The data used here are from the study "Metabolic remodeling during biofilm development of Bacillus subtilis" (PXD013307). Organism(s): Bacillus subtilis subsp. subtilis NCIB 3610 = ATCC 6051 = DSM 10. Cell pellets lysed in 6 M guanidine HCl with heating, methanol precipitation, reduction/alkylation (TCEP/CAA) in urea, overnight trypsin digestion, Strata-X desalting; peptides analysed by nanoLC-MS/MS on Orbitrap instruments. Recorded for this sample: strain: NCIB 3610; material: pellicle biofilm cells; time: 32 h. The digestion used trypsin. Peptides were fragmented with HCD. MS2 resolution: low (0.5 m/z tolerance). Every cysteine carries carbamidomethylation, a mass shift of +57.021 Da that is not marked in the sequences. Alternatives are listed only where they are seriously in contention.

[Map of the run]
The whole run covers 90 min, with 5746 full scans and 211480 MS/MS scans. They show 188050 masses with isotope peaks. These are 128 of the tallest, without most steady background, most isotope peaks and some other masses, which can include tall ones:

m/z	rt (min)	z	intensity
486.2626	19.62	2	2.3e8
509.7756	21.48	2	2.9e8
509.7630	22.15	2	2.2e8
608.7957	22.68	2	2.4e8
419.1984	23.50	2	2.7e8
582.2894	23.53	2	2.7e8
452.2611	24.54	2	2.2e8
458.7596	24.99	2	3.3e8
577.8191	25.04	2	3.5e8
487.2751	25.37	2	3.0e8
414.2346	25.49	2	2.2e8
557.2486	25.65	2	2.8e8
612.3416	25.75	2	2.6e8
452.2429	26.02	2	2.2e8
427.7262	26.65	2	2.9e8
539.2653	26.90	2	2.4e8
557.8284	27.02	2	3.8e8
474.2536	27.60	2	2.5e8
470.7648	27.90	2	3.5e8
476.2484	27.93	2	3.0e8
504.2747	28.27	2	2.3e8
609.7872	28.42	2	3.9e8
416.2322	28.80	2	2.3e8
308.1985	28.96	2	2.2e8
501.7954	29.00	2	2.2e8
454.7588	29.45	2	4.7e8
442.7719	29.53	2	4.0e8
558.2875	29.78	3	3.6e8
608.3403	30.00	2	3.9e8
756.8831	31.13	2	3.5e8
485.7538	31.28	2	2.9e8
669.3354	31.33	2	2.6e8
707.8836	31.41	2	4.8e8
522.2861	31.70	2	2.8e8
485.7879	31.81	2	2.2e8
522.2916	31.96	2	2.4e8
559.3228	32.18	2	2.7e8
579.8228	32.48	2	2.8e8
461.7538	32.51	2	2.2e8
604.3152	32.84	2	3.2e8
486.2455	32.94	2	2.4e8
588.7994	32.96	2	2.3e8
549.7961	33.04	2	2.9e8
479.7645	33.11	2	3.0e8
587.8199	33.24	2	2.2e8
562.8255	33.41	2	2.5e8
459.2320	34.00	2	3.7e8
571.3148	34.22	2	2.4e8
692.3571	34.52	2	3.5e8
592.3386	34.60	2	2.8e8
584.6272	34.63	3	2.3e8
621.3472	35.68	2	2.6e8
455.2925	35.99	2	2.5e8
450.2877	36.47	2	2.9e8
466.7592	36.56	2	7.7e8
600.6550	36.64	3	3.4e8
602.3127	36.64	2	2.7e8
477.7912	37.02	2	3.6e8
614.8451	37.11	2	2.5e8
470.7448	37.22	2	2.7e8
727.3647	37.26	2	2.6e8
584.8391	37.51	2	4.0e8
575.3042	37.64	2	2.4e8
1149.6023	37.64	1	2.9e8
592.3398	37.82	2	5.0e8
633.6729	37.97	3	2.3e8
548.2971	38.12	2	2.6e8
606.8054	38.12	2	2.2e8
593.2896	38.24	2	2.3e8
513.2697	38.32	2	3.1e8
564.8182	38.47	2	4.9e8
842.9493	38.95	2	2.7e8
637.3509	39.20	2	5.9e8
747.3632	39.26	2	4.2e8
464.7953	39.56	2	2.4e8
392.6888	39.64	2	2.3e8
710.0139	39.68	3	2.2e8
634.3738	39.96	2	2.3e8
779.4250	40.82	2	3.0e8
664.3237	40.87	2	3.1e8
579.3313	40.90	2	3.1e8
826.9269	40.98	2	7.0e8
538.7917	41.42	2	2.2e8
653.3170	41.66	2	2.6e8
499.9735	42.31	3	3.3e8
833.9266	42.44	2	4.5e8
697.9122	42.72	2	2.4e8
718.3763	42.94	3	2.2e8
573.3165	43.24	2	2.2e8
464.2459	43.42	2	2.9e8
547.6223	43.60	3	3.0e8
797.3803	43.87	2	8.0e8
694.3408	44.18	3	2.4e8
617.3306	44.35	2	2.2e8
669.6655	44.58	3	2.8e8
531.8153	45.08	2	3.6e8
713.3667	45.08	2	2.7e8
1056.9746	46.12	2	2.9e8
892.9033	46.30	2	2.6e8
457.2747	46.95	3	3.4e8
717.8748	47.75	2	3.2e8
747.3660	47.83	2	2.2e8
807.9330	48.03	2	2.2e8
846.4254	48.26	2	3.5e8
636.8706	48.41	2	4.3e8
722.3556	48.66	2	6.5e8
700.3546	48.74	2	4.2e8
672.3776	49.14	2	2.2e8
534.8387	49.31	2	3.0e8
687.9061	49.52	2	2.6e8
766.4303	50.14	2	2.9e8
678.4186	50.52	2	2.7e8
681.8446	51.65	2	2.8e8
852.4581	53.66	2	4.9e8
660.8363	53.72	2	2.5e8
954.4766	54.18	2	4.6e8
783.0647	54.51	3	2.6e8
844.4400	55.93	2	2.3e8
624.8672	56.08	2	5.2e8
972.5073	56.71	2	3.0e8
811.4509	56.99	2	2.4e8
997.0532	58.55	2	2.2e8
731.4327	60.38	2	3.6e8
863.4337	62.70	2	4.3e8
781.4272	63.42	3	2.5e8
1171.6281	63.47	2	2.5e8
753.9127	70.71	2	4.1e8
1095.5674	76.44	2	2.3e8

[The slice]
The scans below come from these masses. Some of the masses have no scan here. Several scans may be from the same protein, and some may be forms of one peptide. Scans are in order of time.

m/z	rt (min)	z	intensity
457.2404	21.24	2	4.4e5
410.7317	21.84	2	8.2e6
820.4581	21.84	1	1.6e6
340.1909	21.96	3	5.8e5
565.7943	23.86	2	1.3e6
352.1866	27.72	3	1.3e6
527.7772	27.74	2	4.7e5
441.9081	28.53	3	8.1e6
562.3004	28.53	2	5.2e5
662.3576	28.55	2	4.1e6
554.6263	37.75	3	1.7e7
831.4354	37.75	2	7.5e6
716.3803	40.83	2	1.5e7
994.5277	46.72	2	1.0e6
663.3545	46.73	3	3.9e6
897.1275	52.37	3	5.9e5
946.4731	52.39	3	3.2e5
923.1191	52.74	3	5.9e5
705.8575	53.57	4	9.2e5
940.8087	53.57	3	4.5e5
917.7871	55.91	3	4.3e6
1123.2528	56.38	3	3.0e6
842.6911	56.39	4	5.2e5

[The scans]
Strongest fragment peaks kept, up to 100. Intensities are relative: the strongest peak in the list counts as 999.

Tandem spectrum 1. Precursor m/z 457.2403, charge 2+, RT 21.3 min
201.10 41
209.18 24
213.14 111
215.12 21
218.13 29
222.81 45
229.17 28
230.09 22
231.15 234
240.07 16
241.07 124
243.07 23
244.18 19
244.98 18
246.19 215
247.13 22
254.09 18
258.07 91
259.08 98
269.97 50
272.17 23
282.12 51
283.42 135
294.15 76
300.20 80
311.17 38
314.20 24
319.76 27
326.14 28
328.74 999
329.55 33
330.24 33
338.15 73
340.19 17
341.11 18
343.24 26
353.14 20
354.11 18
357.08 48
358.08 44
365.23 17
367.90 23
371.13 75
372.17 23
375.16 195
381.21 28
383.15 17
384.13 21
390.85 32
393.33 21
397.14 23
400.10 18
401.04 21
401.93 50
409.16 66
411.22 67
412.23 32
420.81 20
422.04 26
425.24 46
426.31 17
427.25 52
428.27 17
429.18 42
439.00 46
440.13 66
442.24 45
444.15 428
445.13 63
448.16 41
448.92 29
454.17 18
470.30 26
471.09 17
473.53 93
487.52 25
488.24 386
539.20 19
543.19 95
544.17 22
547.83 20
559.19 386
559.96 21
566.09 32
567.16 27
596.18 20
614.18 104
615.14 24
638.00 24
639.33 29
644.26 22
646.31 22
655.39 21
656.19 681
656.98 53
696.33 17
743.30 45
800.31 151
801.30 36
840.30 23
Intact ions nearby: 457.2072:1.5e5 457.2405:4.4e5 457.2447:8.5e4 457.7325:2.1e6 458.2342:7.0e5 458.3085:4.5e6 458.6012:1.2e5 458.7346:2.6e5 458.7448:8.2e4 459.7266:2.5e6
First choice: LGEAVPGDR (0.99)
Protein: Uncharacterized protein YcsD (ycsD, P42961)
Assigned peaks:
282.12 → b3-H2O
371.13 → b4
444.15 → y4
445.13 → y4 iso1
470.30 → b5
543.19 → y5
544.17 → y5 iso1
614.18 → y6
615.14 → y6 iso1
743.30 → y7
800.31 → y8
801.30 → y8 iso1

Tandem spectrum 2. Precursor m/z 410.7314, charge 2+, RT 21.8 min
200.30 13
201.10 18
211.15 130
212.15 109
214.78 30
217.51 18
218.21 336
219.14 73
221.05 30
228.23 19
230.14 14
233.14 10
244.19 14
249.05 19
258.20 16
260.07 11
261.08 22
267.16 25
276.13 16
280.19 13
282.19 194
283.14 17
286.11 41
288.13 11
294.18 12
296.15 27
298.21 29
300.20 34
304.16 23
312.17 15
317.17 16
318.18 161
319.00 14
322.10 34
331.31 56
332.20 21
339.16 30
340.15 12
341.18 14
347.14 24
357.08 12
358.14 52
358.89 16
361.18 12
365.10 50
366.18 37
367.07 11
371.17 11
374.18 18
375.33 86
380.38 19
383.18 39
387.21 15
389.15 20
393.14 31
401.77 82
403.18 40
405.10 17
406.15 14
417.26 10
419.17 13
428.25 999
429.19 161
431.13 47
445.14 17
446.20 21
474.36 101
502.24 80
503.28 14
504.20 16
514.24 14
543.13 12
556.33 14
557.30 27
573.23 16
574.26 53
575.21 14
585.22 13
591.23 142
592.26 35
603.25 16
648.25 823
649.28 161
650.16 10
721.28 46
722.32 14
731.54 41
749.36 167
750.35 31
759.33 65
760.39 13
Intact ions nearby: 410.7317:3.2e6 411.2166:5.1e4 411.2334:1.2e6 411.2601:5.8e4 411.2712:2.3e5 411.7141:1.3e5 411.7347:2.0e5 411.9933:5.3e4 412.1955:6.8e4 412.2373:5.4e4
First choice: ATGYPIAK (0.90)
Protein: Carbamoyl phosphate synthase pyrimidine-specific large chain (pyrAB, P25994) (or a close relative)
Assigned peaks:
218.21 → y2
331.31 → y3
375.33 → y7^2+ or b4-H2O
393.14 → b4
401.77 → precursor-H2O^2+
428.25 → y4
429.19 → y4 iso1
574.26 → y5-NH3
575.21 → y5-NH3 iso1
591.23 → y5
592.26 → y5 iso1
648.25 → y6
649.28 → y6 iso1
749.36 → y7
750.35 → y7 iso1

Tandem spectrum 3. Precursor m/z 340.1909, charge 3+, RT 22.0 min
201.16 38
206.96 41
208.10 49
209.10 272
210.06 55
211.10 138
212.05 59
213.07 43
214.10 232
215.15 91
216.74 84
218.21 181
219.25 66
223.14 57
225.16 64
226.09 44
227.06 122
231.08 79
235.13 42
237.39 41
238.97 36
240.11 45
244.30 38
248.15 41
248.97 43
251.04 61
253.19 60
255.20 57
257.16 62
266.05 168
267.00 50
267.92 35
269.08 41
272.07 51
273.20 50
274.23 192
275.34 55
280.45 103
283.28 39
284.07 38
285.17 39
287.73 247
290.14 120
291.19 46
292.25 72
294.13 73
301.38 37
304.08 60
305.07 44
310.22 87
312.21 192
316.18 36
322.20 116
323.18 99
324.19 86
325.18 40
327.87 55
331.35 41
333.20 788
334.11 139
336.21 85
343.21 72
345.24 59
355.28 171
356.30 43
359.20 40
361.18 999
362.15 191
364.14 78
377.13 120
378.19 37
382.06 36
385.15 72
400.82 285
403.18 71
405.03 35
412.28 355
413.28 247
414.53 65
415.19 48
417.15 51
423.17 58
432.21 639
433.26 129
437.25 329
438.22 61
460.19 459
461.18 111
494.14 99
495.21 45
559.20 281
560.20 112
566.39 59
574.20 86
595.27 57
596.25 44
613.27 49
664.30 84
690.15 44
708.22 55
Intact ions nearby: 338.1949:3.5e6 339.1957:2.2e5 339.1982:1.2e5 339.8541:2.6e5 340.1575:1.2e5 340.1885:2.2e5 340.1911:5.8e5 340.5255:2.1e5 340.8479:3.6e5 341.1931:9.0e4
First choice: RGFVFGHAK (0.99)
Protein: Uncharacterized protein YcsD (ycsD, P42961)
Assigned peaks:
214.10 → b2
218.21 → y2
280.45 → y5^2+
355.28 → y3
356.30 → y3 iso1
361.18 → b3
362.15 → b3 iso1
412.28 → y4
432.21 → y8^2+
460.19 → b4
461.18 → b4 iso1
559.20 → y5
560.20 → y5 iso1
664.30 → b6

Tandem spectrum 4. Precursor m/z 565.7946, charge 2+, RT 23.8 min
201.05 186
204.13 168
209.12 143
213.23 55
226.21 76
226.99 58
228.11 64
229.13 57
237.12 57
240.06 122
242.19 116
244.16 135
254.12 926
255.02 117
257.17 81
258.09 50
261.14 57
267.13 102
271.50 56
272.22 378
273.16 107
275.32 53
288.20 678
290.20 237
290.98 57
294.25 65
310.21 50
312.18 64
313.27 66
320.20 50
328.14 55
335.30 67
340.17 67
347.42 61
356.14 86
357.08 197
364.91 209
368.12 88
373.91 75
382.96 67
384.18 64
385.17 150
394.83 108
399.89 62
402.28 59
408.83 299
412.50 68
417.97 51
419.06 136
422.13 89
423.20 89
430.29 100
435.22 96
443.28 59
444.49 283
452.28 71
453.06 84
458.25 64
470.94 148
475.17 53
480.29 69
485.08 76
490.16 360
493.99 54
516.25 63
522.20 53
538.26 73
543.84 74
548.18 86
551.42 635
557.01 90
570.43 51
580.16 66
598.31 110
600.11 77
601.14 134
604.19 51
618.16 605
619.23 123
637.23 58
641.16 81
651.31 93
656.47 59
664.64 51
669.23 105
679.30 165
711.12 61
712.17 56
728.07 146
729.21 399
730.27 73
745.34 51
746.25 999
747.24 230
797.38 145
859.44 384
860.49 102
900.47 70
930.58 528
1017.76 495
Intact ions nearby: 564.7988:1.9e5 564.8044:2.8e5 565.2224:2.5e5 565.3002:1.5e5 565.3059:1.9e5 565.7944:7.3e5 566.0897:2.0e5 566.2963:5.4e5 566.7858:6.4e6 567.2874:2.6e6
First choice: LSAIQQAEDR (0.99)
Protein: Carbamoyl phosphate synthase pyrimidine-specific large chain (pyrAB, P25994)
Assigned peaks:
201.05 → b2
244.16 → a3
254.12 → b3-H2O
272.22 → b3
290.20 → y2
357.08 → a4
385.17 → b4
419.06 → y3
430.29 → y7^2+
490.16 → y4
557.01 → precursor-H2O^2+
601.14 → y5-NH3
618.16 → y5
619.23 → y5 iso1
641.16 → b6
746.25 → y6
747.24 → y6 iso1
859.44 → y7
860.49 → y7 iso1
930.58 → y8
1017.76 → y9

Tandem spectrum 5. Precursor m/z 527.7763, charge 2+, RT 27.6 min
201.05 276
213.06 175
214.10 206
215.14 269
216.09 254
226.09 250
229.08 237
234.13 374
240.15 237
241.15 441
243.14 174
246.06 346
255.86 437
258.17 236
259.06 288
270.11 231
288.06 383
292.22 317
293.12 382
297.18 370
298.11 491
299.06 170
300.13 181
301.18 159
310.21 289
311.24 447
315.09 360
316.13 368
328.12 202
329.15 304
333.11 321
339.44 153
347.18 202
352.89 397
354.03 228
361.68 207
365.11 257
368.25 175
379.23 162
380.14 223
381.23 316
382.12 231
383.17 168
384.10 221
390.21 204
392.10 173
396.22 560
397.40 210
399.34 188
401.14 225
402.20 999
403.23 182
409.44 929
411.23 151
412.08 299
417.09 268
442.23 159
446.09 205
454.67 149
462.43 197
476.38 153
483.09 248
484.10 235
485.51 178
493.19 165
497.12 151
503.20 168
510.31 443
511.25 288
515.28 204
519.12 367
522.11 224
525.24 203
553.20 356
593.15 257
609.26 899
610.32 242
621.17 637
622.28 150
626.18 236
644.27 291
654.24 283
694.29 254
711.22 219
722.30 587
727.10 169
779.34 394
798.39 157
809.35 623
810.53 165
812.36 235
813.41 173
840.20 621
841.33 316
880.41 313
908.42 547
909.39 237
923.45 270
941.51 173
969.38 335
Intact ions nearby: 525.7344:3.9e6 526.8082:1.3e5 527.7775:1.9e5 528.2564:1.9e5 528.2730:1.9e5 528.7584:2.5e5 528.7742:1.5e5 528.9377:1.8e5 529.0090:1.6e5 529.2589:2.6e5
First choice: MNSLSLPHR (0.99)
Protein: Uncharacterized protein YcsD (ycsD, P42961)
Assigned peaks:
229.08 → b2-NH3
246.06 → b2
315.09 → b3-H2O
333.11 → b3
361.68 → y6^2+
392.10 → y3-NH3
446.09 → b4
609.26 → y5
610.32 → y5 iso1
722.30 → y6
809.35 → y7
810.53 → y7 iso1
880.41 → b8
923.45 → y8

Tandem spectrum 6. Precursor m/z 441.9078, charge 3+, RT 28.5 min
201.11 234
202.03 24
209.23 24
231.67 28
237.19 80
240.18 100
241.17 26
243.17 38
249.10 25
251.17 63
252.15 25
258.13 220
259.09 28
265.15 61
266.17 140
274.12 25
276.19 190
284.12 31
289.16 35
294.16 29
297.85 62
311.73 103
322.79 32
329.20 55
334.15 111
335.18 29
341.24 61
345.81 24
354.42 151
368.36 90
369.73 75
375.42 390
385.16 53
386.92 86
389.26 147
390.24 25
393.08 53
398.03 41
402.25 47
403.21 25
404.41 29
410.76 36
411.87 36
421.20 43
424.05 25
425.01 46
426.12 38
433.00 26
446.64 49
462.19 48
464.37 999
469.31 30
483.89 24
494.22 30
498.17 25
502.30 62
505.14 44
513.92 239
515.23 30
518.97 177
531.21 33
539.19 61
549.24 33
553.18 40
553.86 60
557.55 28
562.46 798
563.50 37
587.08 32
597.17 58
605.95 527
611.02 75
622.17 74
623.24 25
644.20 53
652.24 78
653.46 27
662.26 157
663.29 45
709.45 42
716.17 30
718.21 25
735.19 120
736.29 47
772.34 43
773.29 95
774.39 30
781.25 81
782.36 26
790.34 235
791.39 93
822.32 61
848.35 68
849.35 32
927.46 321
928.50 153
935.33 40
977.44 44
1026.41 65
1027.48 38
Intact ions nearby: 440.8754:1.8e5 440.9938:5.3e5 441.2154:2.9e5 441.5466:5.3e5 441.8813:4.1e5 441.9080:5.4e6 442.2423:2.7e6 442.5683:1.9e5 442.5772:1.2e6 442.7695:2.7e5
First choice: LSPVHQCLLEK (0.99)
Protein: Carbamoyl phosphate synthase pyrimidine-specific large chain (pyrAB, P25994)
Assigned peaks:
201.11 → b2
258.13 → y2-H2O
276.19 → y2
375.42 → y9^3+
386.92 → y6-H2O^2+
389.26 → y3
390.24 → y3 iso1
464.37 → y7^2+
502.30 → y4
513.92 → y8^2+
562.46 → y9^2+
605.95 → y10^2+
662.26 → y5 or b6
790.34 → y6
791.39 → y6 iso1
822.32 → b7
927.46 → y7
928.50 → y7 iso1

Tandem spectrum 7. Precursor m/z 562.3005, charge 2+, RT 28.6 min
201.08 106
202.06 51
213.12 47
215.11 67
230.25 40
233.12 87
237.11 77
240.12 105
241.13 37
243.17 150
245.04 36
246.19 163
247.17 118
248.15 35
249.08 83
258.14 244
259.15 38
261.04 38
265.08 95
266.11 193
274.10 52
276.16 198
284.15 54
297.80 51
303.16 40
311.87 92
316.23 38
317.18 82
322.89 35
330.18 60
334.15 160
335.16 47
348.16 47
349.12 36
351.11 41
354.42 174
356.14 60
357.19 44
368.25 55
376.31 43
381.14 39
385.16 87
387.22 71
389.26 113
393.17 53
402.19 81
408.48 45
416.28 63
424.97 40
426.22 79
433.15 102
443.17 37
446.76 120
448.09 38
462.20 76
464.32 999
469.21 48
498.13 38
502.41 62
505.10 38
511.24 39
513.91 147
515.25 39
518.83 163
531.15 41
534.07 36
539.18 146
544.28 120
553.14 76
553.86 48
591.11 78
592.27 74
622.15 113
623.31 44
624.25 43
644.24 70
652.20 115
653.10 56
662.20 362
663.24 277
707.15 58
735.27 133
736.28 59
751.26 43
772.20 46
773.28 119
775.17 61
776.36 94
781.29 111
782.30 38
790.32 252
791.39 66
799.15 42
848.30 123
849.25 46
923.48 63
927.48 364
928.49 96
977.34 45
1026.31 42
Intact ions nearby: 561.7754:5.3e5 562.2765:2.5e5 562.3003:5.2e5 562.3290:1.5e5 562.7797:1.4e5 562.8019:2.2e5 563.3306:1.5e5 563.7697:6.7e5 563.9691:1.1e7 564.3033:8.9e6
Relative to scan 6, the neutral mass is about 200.12 Da lighter. The two peak together, so the shorter may have broken off the longer in the ion source. Recurring here: that scan's y2, y3, y6, y7, y7^2+ and y8^2+. Shifted by that mass: that scan's b7 to 622.15 (b5 here).
First choice: PVHQCLLEK (0.99)
Protein: Carbamoyl phosphate synthase pyrimidine-specific large chain (pyrAB, P25994)
Assigned peaks:
258.14 → y2-H2O
276.16 → y2
316.23 → b3-H2O
334.15 → b3
389.26 → y3
462.20 → b4
464.32 → y7^2+
513.91 → y8^2+
622.15 → b5
623.31 → b5 iso1
644.24 → y5-H2O
662.20 → y5
735.27 → b6
736.28 → b6 iso1
773.28 → y6-NH3
790.32 → y6
791.39 → y6 iso1
848.30 → b7
849.25 → b7 iso1
927.48 → y7
928.49 → y7 iso1
977.34 → b8

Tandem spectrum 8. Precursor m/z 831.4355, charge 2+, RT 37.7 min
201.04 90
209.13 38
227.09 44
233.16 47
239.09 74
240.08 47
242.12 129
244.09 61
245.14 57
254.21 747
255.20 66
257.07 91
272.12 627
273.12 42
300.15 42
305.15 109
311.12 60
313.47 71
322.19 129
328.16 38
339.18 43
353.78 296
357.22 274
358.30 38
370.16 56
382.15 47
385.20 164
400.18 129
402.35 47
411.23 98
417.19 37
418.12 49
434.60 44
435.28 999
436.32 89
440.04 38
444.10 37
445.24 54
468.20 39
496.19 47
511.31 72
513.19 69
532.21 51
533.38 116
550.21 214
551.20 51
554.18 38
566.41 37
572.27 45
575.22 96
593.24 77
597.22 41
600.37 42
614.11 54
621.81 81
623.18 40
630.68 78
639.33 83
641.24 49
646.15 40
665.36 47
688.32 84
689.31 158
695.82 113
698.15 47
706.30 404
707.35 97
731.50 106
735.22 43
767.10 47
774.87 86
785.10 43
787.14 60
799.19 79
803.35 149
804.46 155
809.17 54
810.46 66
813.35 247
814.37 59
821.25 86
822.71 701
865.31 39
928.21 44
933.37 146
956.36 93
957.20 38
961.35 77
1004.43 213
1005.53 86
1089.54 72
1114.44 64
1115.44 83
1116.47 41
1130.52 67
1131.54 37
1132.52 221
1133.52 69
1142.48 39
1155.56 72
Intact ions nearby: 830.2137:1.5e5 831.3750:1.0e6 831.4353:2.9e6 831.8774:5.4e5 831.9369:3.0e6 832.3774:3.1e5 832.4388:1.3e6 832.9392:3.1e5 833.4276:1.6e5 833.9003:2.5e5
Against scan 4, the neutral mass is about 531.28 Da heavier. The peaks in common include scan 4's b2, b3, b4 and b6. Shifted by that mass, divided by the ion's charge: that scan's y2 to 821.25 (y6 here), y7^2+ to 695.82 (y11^2+ here).
First choice: LSAIQQAEDRDLFR (0.99)
Protein: Carbamoyl phosphate synthase pyrimidine-specific large chain (pyrAB, P25994)
Assigned peaks:
201.04 → b2
244.09 → a3
254.21 → b3-H2O
272.12 → b3
305.15 → y2-NH3
322.19 → y2
357.22 → a4
385.20 → b4
417.19 → y3-H2O
435.28 → y3
436.32 → y3 iso1
496.19 → b5-NH3
513.19 → b5
532.21 → y4-H2O
550.21 → y4
551.20 → y4 iso1
575.22 → y9^2+
639.33 → y10^2+
641.24 → b6
688.32 → y5-H2O
689.31 → y5-NH3
695.82 → y11^2+
706.30 → y5
707.35 → y5 iso1
731.50 → y12^2+
774.87 → y13^2+
803.35 → y6-H2O
804.46 → y6-NH3
821.25 → y6
822.71 → precursor-H2O^2+
933.37 → y7-NH3
956.36 → b9
957.20 → b9 iso1
1004.43 → y8-NH3
1005.53 → y8-NH3 iso1
1132.52 → y9-NH3
1133.52 → y9-NH3 iso1

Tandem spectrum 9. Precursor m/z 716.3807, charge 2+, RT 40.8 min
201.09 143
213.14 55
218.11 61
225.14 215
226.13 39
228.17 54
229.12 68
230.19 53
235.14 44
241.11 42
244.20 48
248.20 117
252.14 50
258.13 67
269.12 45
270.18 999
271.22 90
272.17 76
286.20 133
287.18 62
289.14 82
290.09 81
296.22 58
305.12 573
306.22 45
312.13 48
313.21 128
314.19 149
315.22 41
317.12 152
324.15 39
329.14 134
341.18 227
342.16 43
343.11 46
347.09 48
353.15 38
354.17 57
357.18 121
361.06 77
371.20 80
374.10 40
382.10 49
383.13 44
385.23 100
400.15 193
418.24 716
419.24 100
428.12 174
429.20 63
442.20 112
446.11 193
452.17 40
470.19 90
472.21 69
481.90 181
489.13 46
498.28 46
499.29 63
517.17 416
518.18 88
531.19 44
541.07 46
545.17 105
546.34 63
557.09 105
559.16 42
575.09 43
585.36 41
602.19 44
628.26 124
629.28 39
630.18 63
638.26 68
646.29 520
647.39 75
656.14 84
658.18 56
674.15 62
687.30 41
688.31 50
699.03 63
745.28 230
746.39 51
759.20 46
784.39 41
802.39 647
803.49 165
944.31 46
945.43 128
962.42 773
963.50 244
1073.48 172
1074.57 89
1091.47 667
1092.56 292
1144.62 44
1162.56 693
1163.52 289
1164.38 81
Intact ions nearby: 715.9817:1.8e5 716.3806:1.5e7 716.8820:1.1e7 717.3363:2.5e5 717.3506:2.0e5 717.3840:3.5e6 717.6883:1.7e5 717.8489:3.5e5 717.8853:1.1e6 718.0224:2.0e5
First choice: GVLAECGVEVLGTK (0.99)
Protein: Carbamoyl phosphate synthase pyrimidine-specific large chain (pyrAB, P25994)
Assigned peaks:
248.20 → y2
252.14 → b3-H2O
270.18 → b3
305.12 → y3
313.21 → a4
341.18 → b4
400.15 → y4-H2O
418.24 → y4
419.24 → y4 iso1
442.20 → a5
452.17 → b5-H2O
470.19 → b5
481.90 → y9^2+
499.29 → y5-H2O
517.17 → y5
518.18 → y5 iso1
602.19 → a6
628.26 → y6-H2O
630.18 → b6
638.26 → y12^2+
646.29 → y6
647.39 → y6 iso1
687.30 → b7
745.28 → y7
746.39 → y7 iso1
784.39 → y8-H2O
802.39 → y8
803.49 → y8 iso1
945.43 → y9-NH3
962.42 → y9
963.50 → y9 iso1
1073.48 → y10-H2O
1074.57 → y10-H2O iso1
1091.47 → y10
1092.56 → y10 iso1
1162.56 → y11
1163.52 → y11 iso1

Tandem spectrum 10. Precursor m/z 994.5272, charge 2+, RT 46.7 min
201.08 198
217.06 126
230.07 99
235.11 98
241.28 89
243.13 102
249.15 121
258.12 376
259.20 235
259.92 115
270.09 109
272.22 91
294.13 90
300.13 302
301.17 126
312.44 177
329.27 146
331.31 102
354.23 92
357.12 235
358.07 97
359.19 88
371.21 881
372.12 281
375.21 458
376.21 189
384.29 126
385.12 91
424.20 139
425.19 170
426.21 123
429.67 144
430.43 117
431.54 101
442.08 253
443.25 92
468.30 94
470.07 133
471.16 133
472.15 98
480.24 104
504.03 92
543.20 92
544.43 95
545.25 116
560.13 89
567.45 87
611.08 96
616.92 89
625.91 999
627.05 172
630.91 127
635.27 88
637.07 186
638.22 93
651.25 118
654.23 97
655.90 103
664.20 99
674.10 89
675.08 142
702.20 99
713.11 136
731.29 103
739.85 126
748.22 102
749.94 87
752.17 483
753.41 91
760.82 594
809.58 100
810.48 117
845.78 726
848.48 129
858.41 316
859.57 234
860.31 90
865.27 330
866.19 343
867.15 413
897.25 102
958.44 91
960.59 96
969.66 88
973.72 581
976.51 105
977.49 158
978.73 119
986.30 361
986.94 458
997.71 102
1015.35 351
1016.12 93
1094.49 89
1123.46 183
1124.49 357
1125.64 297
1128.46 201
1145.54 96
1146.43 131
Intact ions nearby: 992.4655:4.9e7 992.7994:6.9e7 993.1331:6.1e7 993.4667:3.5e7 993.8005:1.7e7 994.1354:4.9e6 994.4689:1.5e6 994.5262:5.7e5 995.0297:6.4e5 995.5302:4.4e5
First choice: LGEAVPGDRLDLTFEVTR (0.99)
Protein: Uncharacterized protein YcsD (ycsD, P42961)
Assigned peaks:
258.12 → y2-H2O
272.22 → a3
300.13 → b3
371.21 → b4
372.12 → b4 iso1
375.21 → y3
651.25 → y5
809.58 → y14^2+
865.27 → y7
986.30 → precursor-NH3^2+
1123.46 → b11

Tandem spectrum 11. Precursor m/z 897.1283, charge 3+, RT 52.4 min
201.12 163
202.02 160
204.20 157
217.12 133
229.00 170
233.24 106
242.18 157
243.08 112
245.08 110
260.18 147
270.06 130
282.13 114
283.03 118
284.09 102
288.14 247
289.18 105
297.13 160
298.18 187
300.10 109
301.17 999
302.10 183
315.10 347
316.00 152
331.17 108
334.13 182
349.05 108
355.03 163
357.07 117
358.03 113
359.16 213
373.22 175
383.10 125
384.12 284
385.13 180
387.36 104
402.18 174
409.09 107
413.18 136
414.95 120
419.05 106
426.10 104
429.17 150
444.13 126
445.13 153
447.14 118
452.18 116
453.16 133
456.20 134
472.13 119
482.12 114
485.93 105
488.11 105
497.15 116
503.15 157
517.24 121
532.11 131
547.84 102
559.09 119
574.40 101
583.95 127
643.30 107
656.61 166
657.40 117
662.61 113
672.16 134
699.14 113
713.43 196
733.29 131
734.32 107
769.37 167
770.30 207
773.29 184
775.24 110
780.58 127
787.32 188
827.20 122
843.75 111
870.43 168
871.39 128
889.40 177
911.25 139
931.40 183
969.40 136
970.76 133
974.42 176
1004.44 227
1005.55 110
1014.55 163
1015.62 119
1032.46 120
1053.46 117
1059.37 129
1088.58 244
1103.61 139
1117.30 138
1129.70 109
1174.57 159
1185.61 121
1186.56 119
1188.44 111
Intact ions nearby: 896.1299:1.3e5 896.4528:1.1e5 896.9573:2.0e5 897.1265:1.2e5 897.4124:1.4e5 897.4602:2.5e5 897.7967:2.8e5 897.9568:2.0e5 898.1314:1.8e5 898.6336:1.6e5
First choice: NSLSLPHRYPFLFIDGVTDSEPGK (0.99)
Protein: Uncharacterized protein YcsD (ycsD, P42961)
Assigned peaks:
204.20 → y2
297.13 → b3-H2O
301.17 → y3
315.10 → b3
402.18 → b4
413.18 → y4-NH3
517.24 → y5
713.43 → b12^2+
733.29 → y7
843.75 → b14^2+
889.40 → y9
1004.44 → y10
1005.55 → y10 iso1

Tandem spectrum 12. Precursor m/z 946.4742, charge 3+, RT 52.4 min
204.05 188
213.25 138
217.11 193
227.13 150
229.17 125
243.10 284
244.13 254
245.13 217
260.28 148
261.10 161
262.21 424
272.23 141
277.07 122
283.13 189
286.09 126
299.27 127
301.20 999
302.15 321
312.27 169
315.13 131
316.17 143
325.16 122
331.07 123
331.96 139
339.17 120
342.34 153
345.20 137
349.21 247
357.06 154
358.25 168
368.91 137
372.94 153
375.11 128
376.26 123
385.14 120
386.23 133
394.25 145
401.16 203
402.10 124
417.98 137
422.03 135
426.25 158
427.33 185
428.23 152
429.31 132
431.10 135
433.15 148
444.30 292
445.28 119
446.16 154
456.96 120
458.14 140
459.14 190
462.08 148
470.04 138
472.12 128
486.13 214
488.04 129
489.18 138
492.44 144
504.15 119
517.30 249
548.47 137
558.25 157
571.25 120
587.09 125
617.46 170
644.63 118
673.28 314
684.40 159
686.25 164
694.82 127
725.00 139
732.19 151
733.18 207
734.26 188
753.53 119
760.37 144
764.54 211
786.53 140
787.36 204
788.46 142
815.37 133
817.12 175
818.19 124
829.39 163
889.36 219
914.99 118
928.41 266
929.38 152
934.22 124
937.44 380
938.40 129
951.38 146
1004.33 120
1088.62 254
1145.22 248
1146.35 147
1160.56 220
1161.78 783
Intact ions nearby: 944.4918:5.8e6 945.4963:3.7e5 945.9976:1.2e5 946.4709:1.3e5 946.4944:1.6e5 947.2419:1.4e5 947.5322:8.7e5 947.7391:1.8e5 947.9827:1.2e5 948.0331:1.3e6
First choice: M[Oxidation]NSLSLPHRYPFLFIDGVTDSEPGK as its M+1 isotope (0.90)
Protein: Uncharacterized protein YcsD (ycsD, P42961)
Assigned peaks:
204.05 → y2
262.21 → b2
301.20 → y3
349.21 → b3
462.08 → b4
517.30 → y5
733.18 → y7
889.36 → y9
1004.33 → y10
1160.56 → b20^2+

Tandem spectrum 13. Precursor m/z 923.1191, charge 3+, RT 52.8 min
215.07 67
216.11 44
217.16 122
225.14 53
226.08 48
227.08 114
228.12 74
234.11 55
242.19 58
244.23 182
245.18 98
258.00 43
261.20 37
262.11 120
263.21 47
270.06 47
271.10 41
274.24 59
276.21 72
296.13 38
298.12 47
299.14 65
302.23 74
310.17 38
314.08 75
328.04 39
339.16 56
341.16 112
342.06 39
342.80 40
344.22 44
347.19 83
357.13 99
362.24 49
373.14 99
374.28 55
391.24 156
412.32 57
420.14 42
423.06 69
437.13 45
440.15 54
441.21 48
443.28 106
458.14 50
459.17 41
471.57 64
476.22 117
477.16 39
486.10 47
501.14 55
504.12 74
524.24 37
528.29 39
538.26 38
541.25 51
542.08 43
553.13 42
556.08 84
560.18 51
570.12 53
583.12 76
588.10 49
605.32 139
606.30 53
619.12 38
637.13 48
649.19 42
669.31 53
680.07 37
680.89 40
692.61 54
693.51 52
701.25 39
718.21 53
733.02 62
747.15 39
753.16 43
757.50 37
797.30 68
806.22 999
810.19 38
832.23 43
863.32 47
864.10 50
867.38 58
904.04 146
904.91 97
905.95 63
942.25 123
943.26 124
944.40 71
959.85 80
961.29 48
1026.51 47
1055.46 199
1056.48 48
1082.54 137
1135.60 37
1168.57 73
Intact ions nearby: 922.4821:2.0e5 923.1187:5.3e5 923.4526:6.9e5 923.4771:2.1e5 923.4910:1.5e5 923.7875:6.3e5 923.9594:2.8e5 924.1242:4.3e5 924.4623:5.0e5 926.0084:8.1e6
First choice: TLM[Oxidation]NELNEPVPESEIIHSLEEAEK (0.99)
Protein: Carbamoyl phosphate synthase pyrimidine-specific large chain (pyrAB, P25994)
Assigned peaks:
215.07 → b2
276.21 → y2
347.19 → y3
362.24 → b3
476.22 → y4 or b4
605.32 → y5
606.30 → y5 iso1
806.22 → y14^2+
904.04 → y16^2+
1055.46 → y9
1056.48 → y9 iso1
1168.57 → y10

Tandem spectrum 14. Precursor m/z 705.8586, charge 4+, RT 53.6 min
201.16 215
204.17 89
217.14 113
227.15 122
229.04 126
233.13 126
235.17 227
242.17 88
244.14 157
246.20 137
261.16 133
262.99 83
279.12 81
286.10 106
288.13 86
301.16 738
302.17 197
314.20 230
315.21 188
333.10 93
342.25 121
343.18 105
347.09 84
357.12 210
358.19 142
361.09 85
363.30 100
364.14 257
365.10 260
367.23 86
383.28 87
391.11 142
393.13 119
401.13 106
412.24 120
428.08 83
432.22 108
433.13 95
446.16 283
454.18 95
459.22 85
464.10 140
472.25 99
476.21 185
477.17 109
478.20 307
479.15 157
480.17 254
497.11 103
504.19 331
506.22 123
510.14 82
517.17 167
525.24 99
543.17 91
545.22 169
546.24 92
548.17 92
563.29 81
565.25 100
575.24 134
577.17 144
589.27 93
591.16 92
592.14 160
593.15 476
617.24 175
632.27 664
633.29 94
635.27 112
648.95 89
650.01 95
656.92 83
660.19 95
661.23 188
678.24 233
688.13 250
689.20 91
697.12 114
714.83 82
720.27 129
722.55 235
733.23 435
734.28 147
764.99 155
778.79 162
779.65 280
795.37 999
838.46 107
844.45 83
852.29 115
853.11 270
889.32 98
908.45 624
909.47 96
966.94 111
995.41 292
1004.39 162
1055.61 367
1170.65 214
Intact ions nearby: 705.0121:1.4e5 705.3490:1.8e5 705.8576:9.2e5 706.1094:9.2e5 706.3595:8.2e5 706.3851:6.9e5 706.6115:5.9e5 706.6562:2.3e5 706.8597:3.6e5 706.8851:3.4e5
Against scan 11, this peptide measures about 131.04 Da heavier. Recurring here: that scan's y2, y3, y5, y7, y9 and y10. Shifted by that mass, divided by the ion's charge: scan 11's b3 to 446.16 (b4 here), b12^2+ to 778.79 (b13^2+ here).
First choice: MNSLSLPHRYPFLFIDGVTDSEPGK (0.99)
Protein: Uncharacterized protein YcsD (ycsD, P42961)
Assigned peaks:
204.17 → y2
246.20 → b2
301.16 → y3
333.10 → b3
446.16 → b4
517.17 → y5
632.27 → y6
633.29 → y6 iso1
648.95 → b11^2+
722.55 → b12^2+
733.23 → y7
734.28 → y7 iso1
778.79 → b13^2+
889.32 → y9
1004.39 → y10

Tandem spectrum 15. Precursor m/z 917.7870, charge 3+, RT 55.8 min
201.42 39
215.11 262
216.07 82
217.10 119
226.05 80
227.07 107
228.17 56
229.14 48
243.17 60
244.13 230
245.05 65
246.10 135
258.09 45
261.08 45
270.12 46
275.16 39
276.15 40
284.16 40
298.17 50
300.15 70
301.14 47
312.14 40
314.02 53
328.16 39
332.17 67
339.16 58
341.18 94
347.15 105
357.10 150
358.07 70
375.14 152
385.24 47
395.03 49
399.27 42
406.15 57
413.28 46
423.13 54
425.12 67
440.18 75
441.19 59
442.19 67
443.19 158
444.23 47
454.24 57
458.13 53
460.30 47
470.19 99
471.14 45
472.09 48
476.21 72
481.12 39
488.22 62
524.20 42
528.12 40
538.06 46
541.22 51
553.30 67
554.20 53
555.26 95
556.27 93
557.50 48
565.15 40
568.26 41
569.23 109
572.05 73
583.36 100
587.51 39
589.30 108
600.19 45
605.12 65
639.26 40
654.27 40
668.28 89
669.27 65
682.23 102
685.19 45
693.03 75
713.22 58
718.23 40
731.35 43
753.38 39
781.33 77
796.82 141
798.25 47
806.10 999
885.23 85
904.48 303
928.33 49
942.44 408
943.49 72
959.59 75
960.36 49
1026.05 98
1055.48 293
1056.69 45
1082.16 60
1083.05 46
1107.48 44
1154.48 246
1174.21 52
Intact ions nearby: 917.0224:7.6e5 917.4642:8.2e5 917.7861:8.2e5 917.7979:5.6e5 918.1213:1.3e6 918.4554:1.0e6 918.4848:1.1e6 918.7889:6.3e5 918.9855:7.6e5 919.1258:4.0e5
Against scan 13, the neutral mass is about 16.00 Da lighter. The peaks in common include scan 13's b2, y2, y3, y9 and y14^2+.
First choice: TLMNELNEPVPESEIIHSLEEAEK (0.99)
Protein: Carbamoyl phosphate synthase pyrimidine-specific large chain (pyrAB, P25994)
Assigned peaks:
215.11 → b2
258.09 → y2-H2O
276.15 → y2
328.16 → b3-H2O
347.15 → y3
442.19 → b4-H2O
443.19 → b4-NH3
444.23 → b4-NH3 iso1
460.30 → b4
476.21 → y4
589.30 → b5
796.82 → y14-H2O^2+ or y21-H2O^3+
806.10 → y14^2+
942.44 → y8
943.49 → y8 iso1
1055.48 → y9
1082.16 → y19^2+

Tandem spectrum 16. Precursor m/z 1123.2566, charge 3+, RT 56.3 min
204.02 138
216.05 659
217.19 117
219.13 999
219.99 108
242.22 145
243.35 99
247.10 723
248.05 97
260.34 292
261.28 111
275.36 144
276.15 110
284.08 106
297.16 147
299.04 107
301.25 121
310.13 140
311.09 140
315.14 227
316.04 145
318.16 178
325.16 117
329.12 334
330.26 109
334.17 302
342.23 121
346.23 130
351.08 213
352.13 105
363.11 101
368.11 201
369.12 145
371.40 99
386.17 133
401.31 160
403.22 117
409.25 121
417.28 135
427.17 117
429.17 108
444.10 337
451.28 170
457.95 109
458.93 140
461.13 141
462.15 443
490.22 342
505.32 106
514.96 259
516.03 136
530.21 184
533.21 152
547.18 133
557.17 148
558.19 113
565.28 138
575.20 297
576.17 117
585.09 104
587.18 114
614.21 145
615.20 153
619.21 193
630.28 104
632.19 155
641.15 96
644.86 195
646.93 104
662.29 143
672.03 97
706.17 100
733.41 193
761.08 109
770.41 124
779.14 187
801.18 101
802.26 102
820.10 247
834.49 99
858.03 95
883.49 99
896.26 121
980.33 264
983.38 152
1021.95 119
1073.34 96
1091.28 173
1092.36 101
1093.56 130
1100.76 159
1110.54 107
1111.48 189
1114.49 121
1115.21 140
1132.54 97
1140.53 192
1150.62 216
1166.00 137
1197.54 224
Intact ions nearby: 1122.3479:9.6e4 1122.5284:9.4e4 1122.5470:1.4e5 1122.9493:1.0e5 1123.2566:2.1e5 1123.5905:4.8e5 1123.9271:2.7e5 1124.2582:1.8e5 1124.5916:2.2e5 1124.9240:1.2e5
First choice: FVSQIGFPVIVRPAYTLGGTGGGICSNETELK (0.99)
Protein: Carbamoyl phosphate synthase pyrimidine-specific large chain (pyrAB, P25994)
Assigned peaks:
219.13 → a2
247.10 → b2
334.17 → b3
444.10 → b4-H2O
462.15 → b4
490.22 → y4
575.20 → b5
576.17 → b5 iso1
614.21 → b6-H2O
619.21 → y5
632.19 → b6
733.41 → y6
980.33 → y8
1091.28 → y21^2+
1093.56 → y9
1140.53 → y22^2+
1150.62 → y10

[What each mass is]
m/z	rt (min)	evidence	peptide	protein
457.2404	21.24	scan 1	LGEAVPGDR	ycsD
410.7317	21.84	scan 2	ATGYPIAK	pyrAB (or a close relative)
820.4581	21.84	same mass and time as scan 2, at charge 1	ATGYPIAK	pyrAB (or a close relative)
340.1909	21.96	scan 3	RGFVFGHAK	ycsD
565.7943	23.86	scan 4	LSAIQQAEDR	pyrAB
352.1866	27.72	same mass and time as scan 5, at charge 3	MNSLSLPHR	ycsD
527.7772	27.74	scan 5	MNSLSLPHR	ycsD
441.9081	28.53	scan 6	LSPVHQCLLEK	pyrAB
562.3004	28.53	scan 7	PVHQCLLEK	pyrAB
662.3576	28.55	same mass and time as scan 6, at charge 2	LSPVHQCLLEK	pyrAB
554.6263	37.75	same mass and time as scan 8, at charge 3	LSAIQQAEDRDLFR	pyrAB
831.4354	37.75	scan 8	LSAIQQAEDRDLFR	pyrAB
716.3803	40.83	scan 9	GVLAECGVEVLGTK	pyrAB
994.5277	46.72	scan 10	LGEAVPGDRLDLTFEVTR	ycsD
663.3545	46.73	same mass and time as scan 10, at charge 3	LGEAVPGDRLDLTFEVTR	ycsD
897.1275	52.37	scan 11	NSLSLPHRYPFLFIDGVTDSEPGK	ycsD
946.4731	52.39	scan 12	M[Oxidation]NSLSLPHRYPFLFIDGVTDSEPGK as its M+1 isotope	ycsD
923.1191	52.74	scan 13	TLM[Oxidation]NELNEPVPESEIIHSLEEAEK	pyrAB
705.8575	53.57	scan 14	MNSLSLPHRYPFLFIDGVTDSEPGK	ycsD
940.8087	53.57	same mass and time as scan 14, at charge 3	MNSLSLPHRYPFLFIDGVTDSEPGK	ycsD
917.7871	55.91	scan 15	TLMNELNEPVPESEIIHSLEEAEK	pyrAB
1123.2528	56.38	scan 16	FVSQIGFPVIVRPAYTLGGTGGGICSNETELK	pyrAB
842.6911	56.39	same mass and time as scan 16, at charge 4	FVSQIGFPVIVRPAYTLGGTGGGICSNETELK	pyrAB

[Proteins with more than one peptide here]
- Scans 1, 3, 5, 10, 11, 12 and 14: 6 peptides of Uncharacterized protein YcsD (ycsD, P42961). These scans cover residues 1-25, 83-100 and 103-111 of its 130 residues.
- Scans 2, 4, 6, 7, 8, 9, 13, 15 and 16: 8 peptides of Carbamoyl phosphate synthase pyrimidine-specific large chain (pyrAB, P25994). These scans cover residues 106-189, 198-208 and 313-320 of its 1071 residues. 1 of the peptides could also come from a close relative.